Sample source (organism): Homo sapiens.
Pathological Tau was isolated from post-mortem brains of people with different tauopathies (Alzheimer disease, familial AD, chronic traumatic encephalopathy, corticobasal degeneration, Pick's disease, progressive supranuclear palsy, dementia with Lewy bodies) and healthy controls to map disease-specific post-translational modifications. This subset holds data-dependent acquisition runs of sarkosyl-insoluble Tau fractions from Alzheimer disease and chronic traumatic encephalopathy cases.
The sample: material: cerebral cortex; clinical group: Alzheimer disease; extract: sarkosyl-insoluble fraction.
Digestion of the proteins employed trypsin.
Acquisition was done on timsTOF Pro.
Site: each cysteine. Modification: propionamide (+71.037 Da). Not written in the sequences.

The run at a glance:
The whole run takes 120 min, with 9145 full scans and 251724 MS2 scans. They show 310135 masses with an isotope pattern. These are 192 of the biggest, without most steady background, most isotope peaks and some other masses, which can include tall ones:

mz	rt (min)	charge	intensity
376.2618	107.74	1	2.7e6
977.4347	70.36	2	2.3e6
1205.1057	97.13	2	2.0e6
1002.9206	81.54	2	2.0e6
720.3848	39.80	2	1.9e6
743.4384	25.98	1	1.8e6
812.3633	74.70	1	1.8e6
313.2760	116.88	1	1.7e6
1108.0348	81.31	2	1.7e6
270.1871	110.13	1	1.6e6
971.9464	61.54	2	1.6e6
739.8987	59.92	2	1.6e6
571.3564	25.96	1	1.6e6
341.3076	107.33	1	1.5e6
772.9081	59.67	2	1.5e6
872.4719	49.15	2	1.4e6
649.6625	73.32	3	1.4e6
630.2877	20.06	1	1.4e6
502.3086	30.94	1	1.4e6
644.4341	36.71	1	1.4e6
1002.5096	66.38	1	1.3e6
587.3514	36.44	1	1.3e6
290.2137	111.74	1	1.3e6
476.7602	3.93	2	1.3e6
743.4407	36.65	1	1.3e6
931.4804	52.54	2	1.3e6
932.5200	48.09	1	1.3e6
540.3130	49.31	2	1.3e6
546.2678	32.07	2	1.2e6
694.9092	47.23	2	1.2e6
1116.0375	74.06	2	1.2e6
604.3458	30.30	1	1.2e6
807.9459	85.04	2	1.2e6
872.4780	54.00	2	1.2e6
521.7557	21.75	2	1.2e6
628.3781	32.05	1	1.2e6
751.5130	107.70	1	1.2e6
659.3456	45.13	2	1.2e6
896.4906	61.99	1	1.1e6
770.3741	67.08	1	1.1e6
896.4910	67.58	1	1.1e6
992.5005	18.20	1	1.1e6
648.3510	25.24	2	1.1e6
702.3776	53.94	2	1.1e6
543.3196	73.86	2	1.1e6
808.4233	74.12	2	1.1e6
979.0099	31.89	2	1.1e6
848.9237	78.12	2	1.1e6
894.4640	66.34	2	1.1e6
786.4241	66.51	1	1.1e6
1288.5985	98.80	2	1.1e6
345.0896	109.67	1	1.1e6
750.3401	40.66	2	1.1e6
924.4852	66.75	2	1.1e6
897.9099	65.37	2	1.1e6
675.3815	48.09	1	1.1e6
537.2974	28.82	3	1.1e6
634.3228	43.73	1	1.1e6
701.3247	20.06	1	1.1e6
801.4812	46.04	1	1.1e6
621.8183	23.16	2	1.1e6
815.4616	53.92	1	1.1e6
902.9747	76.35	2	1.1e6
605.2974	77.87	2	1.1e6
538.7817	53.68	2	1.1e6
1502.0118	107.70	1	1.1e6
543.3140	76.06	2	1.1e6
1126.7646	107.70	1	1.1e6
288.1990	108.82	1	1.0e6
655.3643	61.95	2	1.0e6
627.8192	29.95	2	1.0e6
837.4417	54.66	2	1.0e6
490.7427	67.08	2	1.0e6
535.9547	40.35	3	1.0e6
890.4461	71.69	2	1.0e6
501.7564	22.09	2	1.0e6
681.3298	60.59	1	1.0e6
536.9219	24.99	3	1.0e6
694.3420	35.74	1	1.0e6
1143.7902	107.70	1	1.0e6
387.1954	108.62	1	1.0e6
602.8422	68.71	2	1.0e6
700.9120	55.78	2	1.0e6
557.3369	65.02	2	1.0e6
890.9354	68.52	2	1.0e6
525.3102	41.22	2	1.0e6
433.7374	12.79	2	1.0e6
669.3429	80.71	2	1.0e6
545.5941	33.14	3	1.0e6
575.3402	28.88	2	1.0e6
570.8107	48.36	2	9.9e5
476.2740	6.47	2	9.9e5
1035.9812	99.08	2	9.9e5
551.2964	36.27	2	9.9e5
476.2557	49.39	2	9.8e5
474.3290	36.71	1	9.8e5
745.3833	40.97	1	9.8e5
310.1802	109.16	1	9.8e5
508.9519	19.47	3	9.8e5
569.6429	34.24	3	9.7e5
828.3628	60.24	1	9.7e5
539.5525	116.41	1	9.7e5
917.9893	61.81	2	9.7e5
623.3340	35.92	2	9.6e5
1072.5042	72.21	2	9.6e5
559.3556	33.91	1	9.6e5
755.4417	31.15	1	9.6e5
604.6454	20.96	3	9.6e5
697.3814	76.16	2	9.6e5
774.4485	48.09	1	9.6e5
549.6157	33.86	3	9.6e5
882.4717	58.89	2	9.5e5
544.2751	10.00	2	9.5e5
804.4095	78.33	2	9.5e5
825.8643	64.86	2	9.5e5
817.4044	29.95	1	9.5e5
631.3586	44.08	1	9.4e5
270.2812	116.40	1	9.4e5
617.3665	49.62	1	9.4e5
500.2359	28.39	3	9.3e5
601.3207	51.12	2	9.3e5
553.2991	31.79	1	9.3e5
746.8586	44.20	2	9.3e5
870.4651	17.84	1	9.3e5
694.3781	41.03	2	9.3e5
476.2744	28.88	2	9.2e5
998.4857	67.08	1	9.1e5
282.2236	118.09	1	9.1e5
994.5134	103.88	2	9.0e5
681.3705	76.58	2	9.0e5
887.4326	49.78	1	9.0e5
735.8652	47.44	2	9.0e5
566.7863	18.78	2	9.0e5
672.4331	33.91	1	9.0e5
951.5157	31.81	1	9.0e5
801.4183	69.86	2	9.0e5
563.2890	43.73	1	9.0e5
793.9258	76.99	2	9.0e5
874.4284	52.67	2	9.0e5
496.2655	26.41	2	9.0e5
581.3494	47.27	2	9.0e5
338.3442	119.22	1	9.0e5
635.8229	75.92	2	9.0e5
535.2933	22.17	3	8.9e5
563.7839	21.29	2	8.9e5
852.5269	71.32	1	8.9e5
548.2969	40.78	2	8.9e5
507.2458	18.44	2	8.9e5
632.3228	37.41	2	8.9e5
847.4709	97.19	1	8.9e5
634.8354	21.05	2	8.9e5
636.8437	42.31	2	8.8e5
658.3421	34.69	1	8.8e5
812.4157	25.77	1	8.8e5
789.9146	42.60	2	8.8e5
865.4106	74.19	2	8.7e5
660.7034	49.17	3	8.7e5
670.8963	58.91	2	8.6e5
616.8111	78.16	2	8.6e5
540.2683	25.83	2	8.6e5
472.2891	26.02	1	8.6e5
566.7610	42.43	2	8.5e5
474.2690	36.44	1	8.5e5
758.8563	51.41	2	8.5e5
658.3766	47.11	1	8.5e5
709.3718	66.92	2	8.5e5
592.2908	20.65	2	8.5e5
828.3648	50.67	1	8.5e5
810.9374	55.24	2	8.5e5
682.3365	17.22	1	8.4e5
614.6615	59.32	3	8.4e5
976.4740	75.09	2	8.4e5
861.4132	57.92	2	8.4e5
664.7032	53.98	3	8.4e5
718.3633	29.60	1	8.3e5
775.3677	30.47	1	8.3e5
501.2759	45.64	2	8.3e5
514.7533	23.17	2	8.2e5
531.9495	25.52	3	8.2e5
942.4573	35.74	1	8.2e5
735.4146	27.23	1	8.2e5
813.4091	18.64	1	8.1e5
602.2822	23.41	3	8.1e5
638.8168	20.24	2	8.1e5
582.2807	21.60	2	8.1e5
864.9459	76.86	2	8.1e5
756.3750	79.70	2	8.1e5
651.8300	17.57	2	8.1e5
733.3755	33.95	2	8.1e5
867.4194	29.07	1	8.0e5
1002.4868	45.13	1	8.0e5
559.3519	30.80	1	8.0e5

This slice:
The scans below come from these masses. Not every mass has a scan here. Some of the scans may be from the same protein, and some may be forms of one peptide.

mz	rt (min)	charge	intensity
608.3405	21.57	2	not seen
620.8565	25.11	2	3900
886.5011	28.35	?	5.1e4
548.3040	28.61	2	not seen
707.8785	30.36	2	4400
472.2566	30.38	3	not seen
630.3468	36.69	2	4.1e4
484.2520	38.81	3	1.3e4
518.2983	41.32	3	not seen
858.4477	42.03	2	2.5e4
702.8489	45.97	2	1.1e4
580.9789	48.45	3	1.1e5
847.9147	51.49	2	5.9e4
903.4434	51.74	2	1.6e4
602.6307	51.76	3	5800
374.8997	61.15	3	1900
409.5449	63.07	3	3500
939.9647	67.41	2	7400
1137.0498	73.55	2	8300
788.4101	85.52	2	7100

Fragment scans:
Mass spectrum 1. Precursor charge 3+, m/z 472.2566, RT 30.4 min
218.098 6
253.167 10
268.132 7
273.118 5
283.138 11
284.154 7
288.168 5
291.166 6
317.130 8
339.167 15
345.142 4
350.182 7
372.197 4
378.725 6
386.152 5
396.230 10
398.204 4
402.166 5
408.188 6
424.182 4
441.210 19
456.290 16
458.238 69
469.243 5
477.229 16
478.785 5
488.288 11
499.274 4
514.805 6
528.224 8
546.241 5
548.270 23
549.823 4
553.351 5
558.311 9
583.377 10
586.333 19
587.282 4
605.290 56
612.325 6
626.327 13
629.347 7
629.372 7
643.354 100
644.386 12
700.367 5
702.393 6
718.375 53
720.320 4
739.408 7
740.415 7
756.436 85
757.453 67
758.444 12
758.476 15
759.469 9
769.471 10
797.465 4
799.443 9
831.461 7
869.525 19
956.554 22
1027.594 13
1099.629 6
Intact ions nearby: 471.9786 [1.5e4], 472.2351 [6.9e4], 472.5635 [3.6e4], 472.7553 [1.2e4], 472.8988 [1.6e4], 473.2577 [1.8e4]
Proposed peptides: {"CAAAASILGKPADR": 0.99}
Annotated peaks:
mz,ion
643.354,y_6
756.436,y_7
458.238,y_4
956.554,y_9
586.333,y_5
441.210,y_4-NH3
869.525,y_8
626.327,y_6-NH3
1027.594,y_10
528.224,b_6-H2O
317.130,b_3
739.408,y_7-NH3
378.725,y_7++
218.098,a_2
478.785,y_9++
273.118,y_2-NH3
546.241,b_6
549.823,y_11++

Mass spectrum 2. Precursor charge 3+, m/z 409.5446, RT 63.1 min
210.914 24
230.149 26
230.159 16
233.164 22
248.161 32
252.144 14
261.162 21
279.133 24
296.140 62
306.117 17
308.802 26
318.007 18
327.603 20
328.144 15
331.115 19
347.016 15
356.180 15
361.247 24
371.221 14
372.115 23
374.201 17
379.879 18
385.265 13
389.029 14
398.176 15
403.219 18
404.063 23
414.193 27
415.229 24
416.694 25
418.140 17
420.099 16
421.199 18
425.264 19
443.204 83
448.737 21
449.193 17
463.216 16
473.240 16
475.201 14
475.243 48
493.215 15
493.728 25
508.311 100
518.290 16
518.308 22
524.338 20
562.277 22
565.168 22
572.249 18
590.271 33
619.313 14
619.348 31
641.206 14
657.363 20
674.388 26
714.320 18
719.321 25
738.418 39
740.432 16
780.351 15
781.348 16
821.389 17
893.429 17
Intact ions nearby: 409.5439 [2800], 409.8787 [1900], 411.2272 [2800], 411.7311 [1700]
Proposed peptides: {"SAHFFEFLTK": 0.99}
Annotated peaks:
mz,ion
508.311,y_4
443.204,b_4
296.140,b_3
590.271,b_5
248.161,y_2
619.348,y_5-H2O
230.149,y_2-H2O
719.321,b_6
361.247,y_3
562.277,a_5

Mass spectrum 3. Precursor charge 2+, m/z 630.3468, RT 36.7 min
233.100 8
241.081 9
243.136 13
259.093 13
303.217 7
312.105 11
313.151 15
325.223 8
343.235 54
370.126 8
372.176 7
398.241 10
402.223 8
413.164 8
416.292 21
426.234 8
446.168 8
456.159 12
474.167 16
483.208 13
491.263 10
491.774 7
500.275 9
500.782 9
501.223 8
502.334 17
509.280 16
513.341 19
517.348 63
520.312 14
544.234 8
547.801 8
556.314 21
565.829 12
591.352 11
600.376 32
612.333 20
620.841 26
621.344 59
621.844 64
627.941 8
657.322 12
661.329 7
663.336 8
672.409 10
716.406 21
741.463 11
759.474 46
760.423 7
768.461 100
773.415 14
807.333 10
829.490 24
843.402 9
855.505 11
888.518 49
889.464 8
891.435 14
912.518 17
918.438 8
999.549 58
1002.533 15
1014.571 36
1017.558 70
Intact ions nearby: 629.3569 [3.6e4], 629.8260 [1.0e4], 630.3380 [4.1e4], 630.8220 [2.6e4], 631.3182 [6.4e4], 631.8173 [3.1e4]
Proposed peptides: {"ELEEEITLRK": 0.95}
Annotated peaks:
mz,ion
1017.558,y_8
621.844,prec-NH3++
517.348,y_4
621.344,prec-H2O++
999.549,y_8-H2O
888.518,y_7
759.474,y_6
416.292,y_3
509.280,y_8++
259.093,int. EE
483.208,b_4-H2O
243.136,b_2
565.829,y_9++
741.463,y_6-H2O
241.081,int. EE-H2O
500.275,y_8-H2O++
501.223,b_4
372.176,b_3
303.217,y_2
Further peaks fit a co-eluting peptide: FPGQLNADLRK, charge 2, m/z 629.85; its peaks: y_6 716.406, y_7 829.490, b_8 843.402, y_9 1014.571

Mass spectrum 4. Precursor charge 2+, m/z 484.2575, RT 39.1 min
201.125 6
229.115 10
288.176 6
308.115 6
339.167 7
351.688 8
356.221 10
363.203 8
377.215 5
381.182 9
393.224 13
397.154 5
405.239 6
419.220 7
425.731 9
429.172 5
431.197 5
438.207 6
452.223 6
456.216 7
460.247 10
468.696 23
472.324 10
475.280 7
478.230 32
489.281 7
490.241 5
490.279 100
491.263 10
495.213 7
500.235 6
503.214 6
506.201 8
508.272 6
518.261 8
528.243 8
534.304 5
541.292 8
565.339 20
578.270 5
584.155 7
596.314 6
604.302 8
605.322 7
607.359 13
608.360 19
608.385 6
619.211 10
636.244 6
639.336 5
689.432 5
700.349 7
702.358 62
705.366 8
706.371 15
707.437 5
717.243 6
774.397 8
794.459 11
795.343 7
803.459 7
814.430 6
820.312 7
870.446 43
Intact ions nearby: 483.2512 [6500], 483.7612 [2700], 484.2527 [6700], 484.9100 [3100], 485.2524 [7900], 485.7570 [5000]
Proposed peptides: {"PPAPDPFAR": 0.98}
Annotated peaks:
mz,ion
490.279,y_4
702.358,y_6
870.446,y_8
478.230,b_5
393.224,y_3
528.243,int. PDPFA
363.203,b_4
351.688,y_6++

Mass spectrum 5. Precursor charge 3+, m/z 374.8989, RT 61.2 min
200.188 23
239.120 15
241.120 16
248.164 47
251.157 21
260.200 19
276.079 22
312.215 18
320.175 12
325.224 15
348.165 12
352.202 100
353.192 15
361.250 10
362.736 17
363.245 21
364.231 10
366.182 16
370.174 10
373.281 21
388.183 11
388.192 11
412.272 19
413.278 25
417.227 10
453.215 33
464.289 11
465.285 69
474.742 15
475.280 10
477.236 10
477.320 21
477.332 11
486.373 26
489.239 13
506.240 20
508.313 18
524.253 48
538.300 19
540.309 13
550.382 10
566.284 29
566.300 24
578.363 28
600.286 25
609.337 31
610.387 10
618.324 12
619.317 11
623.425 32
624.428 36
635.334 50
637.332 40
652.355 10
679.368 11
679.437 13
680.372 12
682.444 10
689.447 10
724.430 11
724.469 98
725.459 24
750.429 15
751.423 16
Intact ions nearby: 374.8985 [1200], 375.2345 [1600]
Proposed peptides: {"LADVTHLLLK": 0.98}
Annotated peaks:
mz,ion
724.469,y_6
465.285,int. THLL
637.332,b_6
623.425,y_5
609.337,a_6
486.373,y_4
373.281,y_3
477.320,int. HLLL
412.272,y_7++
260.200,y_2
312.215,y_5++
362.736,y_6++
750.429,b_7
619.317,b_6-H2O
364.231,int. HLL

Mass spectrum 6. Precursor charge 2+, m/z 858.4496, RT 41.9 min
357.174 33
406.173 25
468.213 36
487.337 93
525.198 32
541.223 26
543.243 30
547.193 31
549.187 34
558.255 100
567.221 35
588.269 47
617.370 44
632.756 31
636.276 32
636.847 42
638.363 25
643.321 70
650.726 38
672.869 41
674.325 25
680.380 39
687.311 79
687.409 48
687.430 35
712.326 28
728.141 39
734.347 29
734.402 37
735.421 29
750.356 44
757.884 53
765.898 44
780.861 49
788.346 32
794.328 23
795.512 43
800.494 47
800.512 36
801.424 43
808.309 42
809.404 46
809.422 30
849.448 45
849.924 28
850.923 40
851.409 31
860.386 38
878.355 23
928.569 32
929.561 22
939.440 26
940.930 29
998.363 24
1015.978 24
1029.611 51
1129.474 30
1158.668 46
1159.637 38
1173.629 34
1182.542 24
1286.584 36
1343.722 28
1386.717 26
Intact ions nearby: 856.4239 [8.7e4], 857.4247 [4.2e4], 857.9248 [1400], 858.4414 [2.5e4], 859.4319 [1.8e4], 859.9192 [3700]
Proposed peptides: {"VSGEANETQIAEALKR": 0.99}
Annotated peaks:
mz,ion
558.255,b_6
487.337,y_4
1029.611,y_9
687.409,y_6
800.494,y_7
1158.668,y_10
849.448,prec-H2O++
636.847,y_11++
788.346,b_8
928.569,y_8
849.924,prec-NH3++
1343.722,y_12
541.223,b_6-NH3

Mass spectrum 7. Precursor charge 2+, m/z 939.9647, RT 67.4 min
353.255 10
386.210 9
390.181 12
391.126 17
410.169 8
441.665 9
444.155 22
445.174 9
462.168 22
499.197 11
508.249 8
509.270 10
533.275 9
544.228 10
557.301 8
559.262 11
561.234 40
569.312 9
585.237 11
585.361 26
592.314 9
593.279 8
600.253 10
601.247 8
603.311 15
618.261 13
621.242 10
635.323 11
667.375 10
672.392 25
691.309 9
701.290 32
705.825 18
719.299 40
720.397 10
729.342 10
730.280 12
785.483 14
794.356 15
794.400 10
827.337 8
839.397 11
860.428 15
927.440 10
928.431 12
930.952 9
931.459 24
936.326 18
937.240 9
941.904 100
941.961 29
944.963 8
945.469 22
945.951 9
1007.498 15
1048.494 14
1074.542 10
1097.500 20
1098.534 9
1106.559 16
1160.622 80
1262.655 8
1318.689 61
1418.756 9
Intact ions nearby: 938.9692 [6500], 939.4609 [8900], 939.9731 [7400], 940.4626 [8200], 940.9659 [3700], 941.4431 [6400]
Proposed peptides: {"CDTAVGTPDYISPEVLK": 0.99}
Annotated peaks:
mz,ion
1160.622,y_10
1318.689,y_12
719.299,b_7
561.234,b_5
701.290,b_7-H2O
585.361,y_5
672.392,y_6
931.459,prec-NH3++
462.168,b_4
444.155,b_4-H2O
391.126,b_3
785.483,y_7
618.261,b_6
600.253,b_6-H2O
691.309,a_7
930.952,prec-H2O++

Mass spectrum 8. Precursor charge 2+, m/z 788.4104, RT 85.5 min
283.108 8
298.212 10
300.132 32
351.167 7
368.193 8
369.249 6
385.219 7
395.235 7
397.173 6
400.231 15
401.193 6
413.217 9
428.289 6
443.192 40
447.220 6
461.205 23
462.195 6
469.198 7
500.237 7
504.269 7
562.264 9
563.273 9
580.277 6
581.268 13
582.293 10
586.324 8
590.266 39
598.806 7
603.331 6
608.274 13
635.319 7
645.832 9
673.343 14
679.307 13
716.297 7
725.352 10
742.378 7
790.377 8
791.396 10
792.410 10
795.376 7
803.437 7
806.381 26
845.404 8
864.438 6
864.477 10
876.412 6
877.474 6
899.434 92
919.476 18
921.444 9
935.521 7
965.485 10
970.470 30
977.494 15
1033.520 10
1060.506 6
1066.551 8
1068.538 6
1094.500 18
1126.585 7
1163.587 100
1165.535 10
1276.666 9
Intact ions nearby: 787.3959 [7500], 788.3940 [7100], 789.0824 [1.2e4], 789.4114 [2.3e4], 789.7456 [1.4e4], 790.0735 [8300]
Proposed peptides: {"GNQLPFIGFTYYR": 0.75}
Annotated peaks:
mz,ion
1163.587,y_9
300.132,b_3
806.381,y_6
919.476,y_7
582.293,y_9++
1276.666,y_10
413.217,b_4
283.108,b_3-NH3
1066.551,y_8
385.219,a_4

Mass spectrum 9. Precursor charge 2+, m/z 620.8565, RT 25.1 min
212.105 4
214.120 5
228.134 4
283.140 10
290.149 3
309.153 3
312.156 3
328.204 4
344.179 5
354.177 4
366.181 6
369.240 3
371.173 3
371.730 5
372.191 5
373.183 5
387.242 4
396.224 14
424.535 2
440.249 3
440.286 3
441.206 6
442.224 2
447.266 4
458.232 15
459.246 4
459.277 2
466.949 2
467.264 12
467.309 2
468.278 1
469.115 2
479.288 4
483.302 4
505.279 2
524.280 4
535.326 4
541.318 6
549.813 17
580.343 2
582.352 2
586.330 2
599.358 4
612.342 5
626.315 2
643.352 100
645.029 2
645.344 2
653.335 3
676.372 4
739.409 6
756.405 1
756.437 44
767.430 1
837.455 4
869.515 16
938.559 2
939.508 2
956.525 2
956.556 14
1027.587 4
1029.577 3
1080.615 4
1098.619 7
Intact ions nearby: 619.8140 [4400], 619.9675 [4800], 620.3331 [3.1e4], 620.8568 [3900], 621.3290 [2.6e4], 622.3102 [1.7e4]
Relative to scan 1, the neutral mass is about 174.05 Da lighter. Recurring here: scan 1's y_4, y_5, y_6, y_7, y_8, y_9, y_10 and y_11++. Moved by the same mass: scan 1's b_6 to 372.191 (b_5 here).
Proposed peptides: {"AAAASILGKPADR": 0.99}
Annotated peaks:
mz,ion
643.352,y_6
756.437,y_7
549.813,y_11++
869.515,y_8
458.232,y_4
956.556,y_9
467.264,b_6-H2O
1098.619,y_11
441.206,y_4-NH3
739.409,y_7-NH3
612.342,prec-NH3++
372.191,b_5
214.120,b_3
354.177,b_5-H2O
1027.587,y_10
1080.615,y_11-H2O
290.149,y_2
586.330,y_5
939.508,y_9-NH3
626.315,y_6-NH3
580.343,b_7-H2O
938.559,y_9-H2O

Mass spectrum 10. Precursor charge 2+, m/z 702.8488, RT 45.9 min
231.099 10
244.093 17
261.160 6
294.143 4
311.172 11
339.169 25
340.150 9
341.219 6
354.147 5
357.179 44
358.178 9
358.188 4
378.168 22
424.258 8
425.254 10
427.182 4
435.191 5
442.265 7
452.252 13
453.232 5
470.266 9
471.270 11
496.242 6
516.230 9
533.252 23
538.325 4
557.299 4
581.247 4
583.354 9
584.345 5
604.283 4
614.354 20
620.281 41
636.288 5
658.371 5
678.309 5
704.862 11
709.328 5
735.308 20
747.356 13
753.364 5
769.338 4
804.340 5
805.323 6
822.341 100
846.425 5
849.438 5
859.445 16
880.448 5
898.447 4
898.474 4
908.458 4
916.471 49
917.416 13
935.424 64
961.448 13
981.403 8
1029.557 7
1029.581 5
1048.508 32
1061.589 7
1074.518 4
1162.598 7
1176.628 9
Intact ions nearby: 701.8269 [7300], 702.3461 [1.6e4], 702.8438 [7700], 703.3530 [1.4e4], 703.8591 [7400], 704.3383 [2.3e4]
Proposed peptides: {"ENLLLSDSPSCR": 0.99}
Annotated peaks:
mz,ion
822.341,y_7
935.424,y_8
357.179,b_3
620.281,y_5
1048.508,y_9
339.169,b_3-H2O
533.252,y_4
735.308,y_6
244.093,b_2
452.252,b_4-H2O
917.416,y_8-H2O
340.150,b_3-NH3
583.354,b_5
470.266,b_4
516.230,y_4-NH3
442.265,a_4
341.219,int. NLL
805.323,y_7-NH3
804.340,y_7-H2O
453.232,b_4-NH3

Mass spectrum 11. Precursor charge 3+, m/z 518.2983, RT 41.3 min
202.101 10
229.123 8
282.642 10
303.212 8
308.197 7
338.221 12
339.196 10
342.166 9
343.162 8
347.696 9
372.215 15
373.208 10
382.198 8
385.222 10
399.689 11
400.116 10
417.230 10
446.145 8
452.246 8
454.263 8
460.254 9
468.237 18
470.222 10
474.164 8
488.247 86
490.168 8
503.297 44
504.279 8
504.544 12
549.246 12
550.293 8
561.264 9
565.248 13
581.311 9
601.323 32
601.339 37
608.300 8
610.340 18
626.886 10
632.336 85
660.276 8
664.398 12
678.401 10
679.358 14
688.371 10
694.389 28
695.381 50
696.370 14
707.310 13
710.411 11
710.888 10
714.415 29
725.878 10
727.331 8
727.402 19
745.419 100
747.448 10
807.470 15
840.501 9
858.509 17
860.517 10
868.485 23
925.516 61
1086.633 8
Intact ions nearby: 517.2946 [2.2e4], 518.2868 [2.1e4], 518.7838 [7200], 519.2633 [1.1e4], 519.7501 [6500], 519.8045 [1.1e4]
Proposed peptides: {"[-17.0265]-QKVENLLLEAEKR": 0.99}
Annotated peaks:
mz,ion
745.419,y_6
632.336,y_5
695.381,b_6
503.297,y_4
727.402,y_6-H2O
468.237,b_4
858.509,y_7
282.642,b_5-H2O++
373.208,y_6++
840.501,y_7-H2O
343.162,int. VEN
303.212,y_2

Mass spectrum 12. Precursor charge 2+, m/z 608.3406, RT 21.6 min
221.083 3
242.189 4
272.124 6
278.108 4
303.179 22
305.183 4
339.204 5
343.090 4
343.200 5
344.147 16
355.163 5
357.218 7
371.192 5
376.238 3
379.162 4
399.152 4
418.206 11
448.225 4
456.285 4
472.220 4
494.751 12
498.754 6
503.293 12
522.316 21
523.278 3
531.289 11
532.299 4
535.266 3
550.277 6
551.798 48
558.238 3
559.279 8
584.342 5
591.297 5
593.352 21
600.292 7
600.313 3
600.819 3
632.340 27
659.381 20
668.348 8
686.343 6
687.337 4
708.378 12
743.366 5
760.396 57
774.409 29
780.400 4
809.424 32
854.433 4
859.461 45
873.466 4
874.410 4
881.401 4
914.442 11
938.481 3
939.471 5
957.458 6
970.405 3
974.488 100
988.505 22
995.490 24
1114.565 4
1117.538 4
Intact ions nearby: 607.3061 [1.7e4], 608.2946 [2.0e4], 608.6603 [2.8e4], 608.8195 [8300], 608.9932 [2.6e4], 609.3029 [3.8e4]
Proposed peptides: {"LKDVQEQLSR": 0.99}
Annotated peaks:
mz,ion
974.488,y_8
760.396,y_6
551.798,y_9++
859.461,y_7
632.340,y_5
503.293,y_4
357.218,b_3
957.458,y_8-NH3
339.204,b_3-H2O
743.366,y_6-NH3
343.200,int. KDV
371.192,int. EQL
584.342,b_5
456.285,b_4
242.189,b_2
Further peaks fit a co-eluting peptide: VEDVDKLDQR, charge 2, m/z 608.82; its peaks: y_2 303.179, b_3 344.147, y_3 418.206, y_4 531.289, b_5 558.238, y_5 659.381, b_6 686.343, y_6 774.409, y_8 988.505

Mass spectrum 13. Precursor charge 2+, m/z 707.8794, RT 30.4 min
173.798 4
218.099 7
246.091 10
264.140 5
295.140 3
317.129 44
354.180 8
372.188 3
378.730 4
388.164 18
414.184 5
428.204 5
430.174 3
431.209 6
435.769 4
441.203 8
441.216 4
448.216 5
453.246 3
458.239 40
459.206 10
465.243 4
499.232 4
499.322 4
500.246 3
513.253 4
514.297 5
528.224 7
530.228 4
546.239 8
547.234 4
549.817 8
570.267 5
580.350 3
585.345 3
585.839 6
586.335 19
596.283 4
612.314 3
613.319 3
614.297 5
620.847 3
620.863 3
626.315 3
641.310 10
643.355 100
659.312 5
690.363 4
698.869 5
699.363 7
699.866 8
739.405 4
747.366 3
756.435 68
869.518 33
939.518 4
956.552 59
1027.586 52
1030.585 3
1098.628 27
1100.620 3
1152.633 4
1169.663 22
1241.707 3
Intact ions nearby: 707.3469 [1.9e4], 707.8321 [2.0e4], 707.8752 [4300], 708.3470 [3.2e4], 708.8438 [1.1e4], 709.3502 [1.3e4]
The same neutral mass as scan 1, at another charge and at about the same time. Shared peaks include that scan's y_4, y_5, y_6, y_7, y_8, y_9, y_10 and y_11++.
Proposed peptides: {"CAAAASILGKPADR": 0.99}
Annotated peaks:
mz,ion
643.355,y_6
756.435,y_7
956.552,y_9
1027.586,y_10
317.129,b_3
458.239,y_4
869.518,y_8
1098.628,y_11
1169.663,y_12
586.335,y_5
388.164,b_4
459.206,b_5
641.310,b_7-H2O
246.091,b_2
699.866,prec-NH3++ 13C
549.817,y_11++
441.203,y_4-NH3
546.239,b_6
218.099,a_2
699.363,prec-NH3++
528.224,b_6-H2O
431.209,a_5
514.297,y_10++
698.869,prec-H2O++
659.312,b_7
939.518,b_10-H2O
1152.633,y_12-NH3
739.405,y_7-NH3
620.847,y_13++
626.315,y_6-NH3
612.314,b_13-NH3++
585.345,y_12++

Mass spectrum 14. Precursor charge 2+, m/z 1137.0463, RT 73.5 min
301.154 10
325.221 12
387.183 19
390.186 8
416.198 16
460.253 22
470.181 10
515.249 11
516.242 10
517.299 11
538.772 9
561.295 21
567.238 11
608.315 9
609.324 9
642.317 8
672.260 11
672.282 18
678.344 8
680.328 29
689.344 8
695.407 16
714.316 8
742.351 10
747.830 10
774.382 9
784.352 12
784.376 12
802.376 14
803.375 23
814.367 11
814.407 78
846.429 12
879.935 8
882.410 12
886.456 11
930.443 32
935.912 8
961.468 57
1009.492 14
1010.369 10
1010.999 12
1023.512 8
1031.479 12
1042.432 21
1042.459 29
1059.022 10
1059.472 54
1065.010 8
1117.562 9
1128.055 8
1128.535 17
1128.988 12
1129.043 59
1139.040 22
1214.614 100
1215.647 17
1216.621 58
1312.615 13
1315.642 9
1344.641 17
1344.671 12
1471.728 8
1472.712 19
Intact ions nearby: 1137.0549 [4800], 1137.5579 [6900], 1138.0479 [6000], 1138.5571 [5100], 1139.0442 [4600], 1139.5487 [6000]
Proposed peptides: {"QDGTLCLQEPGVFPQEVADR": 0.90}
Annotated peaks:
mz,ion
1214.614,y_11
814.407,y_7
961.468,y_8
1059.472,b_9
930.443,b_8
1042.459,b_9-NH3
460.253,y_4
1128.535,prec-NH3++
416.198,int. CLQ
802.376,b_7
1312.615,b_12
784.376,b_7-H2O
1031.479,a_9
672.260,b_6-NH3
515.249,b_5
774.382,a_7
1117.562,y_10
879.935,y_15++
1471.728,y_13
1128.055,prec-H2O++

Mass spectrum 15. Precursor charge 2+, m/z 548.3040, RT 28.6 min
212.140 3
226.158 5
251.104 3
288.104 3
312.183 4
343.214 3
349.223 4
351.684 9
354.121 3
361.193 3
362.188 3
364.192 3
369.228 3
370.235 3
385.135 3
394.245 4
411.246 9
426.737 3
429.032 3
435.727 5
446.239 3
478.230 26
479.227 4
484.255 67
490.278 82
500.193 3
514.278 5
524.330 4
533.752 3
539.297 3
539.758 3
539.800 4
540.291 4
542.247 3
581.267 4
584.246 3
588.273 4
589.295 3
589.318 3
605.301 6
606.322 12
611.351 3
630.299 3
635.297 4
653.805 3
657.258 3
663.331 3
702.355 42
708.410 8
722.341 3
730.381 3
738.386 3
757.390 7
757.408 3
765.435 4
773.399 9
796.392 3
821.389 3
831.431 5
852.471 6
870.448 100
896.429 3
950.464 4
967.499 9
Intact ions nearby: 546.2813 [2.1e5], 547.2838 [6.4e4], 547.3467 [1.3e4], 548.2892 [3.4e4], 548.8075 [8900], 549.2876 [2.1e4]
Against scan 4, this peptide measures about 128.09 Da heavier. Shared peaks include scan 4's y_4, y_6, y_6++ and y_8. Shifted by that mass: scan 4's b_5 to 606.322 (b_6 here).
Proposed peptides: {"KPPAPDPFAR": 0.99}
Annotated peaks:
mz,ion
870.448,y_8
490.278,y_4
484.255,y_9++
702.355,y_6
478.230,int. PPAPD
606.322,b_6
351.684,y_6++
773.399,y_7
967.499,y_9
605.301,y_5
435.727,y_8++
226.158,b_2
394.245,b_4
588.273,y_5-NH3
950.464,y_9-NH3
539.800,prec-H2O++ 13C
539.297,prec-H2O++
589.295,b_6-NH3

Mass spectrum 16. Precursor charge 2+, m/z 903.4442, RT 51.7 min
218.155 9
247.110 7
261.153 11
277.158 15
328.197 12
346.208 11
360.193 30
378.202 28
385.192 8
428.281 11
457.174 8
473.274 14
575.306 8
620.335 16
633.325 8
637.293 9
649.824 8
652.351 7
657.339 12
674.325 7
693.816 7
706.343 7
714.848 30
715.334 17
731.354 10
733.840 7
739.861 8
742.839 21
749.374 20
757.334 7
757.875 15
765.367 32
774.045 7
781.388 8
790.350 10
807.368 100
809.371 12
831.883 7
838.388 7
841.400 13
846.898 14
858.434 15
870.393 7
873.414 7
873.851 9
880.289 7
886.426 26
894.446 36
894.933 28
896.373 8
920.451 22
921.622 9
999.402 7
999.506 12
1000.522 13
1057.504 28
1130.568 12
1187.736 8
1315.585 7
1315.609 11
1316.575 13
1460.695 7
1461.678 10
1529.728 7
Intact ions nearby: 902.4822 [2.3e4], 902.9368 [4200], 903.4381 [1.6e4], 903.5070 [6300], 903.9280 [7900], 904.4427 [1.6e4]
Proposed peptides: {"LYTLEEHLSNEMQAK": 0.99}
Annotated peaks:
mz,ion
807.368,y_7
894.446,prec-H2O++
765.367,y_13++
714.848,y_12++
360.193,b_3-H2O
894.933,prec-NH3++
378.202,b_3
1057.504,y_9
886.426,b_7
920.451,y_8
749.374,b_6
620.335,b_5
858.434,a_7
277.158,b_2
473.274,b_4-H2O
846.898,y_14++
999.506,b_8
328.197,y_3-H2O
346.208,y_3
731.354,b_6-H2O
790.350,y_7-NH3
1315.585,y_11
706.343,y_12-NH3++
1529.728,y_13
838.388,y_14-NH3++
1460.695,b_12

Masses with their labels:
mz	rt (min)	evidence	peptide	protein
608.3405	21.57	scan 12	LKDVQEQLSR	ROCK2
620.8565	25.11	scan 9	AAAASILGKPADR	DDT (or a close relative)
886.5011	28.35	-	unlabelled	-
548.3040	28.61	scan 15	KPPAPDPFAR	ROCK2
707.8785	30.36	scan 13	CAAAASILGKPADR	DDT (or a close relative)
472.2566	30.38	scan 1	CAAAASILGKPADR	DDT (or a close relative)
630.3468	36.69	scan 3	ELEEEITLRK	ROCK2
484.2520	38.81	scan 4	PPAPDPFAR	ROCK2
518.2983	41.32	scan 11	[-17.0265]-QKVENLLLEAEKR	ROCK2
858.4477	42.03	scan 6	VSGEANETQIAEALKR	ZYG11B
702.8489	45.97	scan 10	ENLLLSDSPSCR	ROCK2
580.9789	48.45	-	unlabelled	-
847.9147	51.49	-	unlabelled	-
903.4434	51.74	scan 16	LYTLEEHLSNEMQAK	ROCK2
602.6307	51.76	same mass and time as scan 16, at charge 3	LYTLEEHLSNEMQAK	ROCK2
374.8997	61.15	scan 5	LADVTHLLLK	ZYG11B
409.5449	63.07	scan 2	SAHFFEFLTK	DDT (or a close relative)
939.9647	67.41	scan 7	CDTAVGTPDYISPEVLK	ROCK2 (or a close relative)
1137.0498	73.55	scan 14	QDGTLCLQEPGVFPQEVADR	ZYG11B
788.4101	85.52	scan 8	GNQLPFIGFTYYR (uncertain)	ROCK2, if the peptide is right

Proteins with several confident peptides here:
- Scans 1, 2, 9 and 13: 3 peptides of D-dopachrome decarboxylase (DDT, P30046). These scans cover residues 24-37 and 78-87 of its 118 residues. Each could also come from a close relative.
- Scans 3, 4, 7, 10, 11, 12, 15 and 16: 8 peptides of Rho-associated protein kinase 2 (ROCK2, O75116). These scans cover residues 247-263, 418-429, 449-463, 483-492, 748-760, 996-1005 and 1351-1360 of its 1388 residues. 1 of the peptides could also come from a close relative. Scan 8 may belong here too.
- Scans 5, 6 and 14: 3 peptides of Protein zyg-11 homolog B (ZYG11B, Q9C0D3). These scans cover residues 38-57, 318-333 and 404-413 of its 744 residues.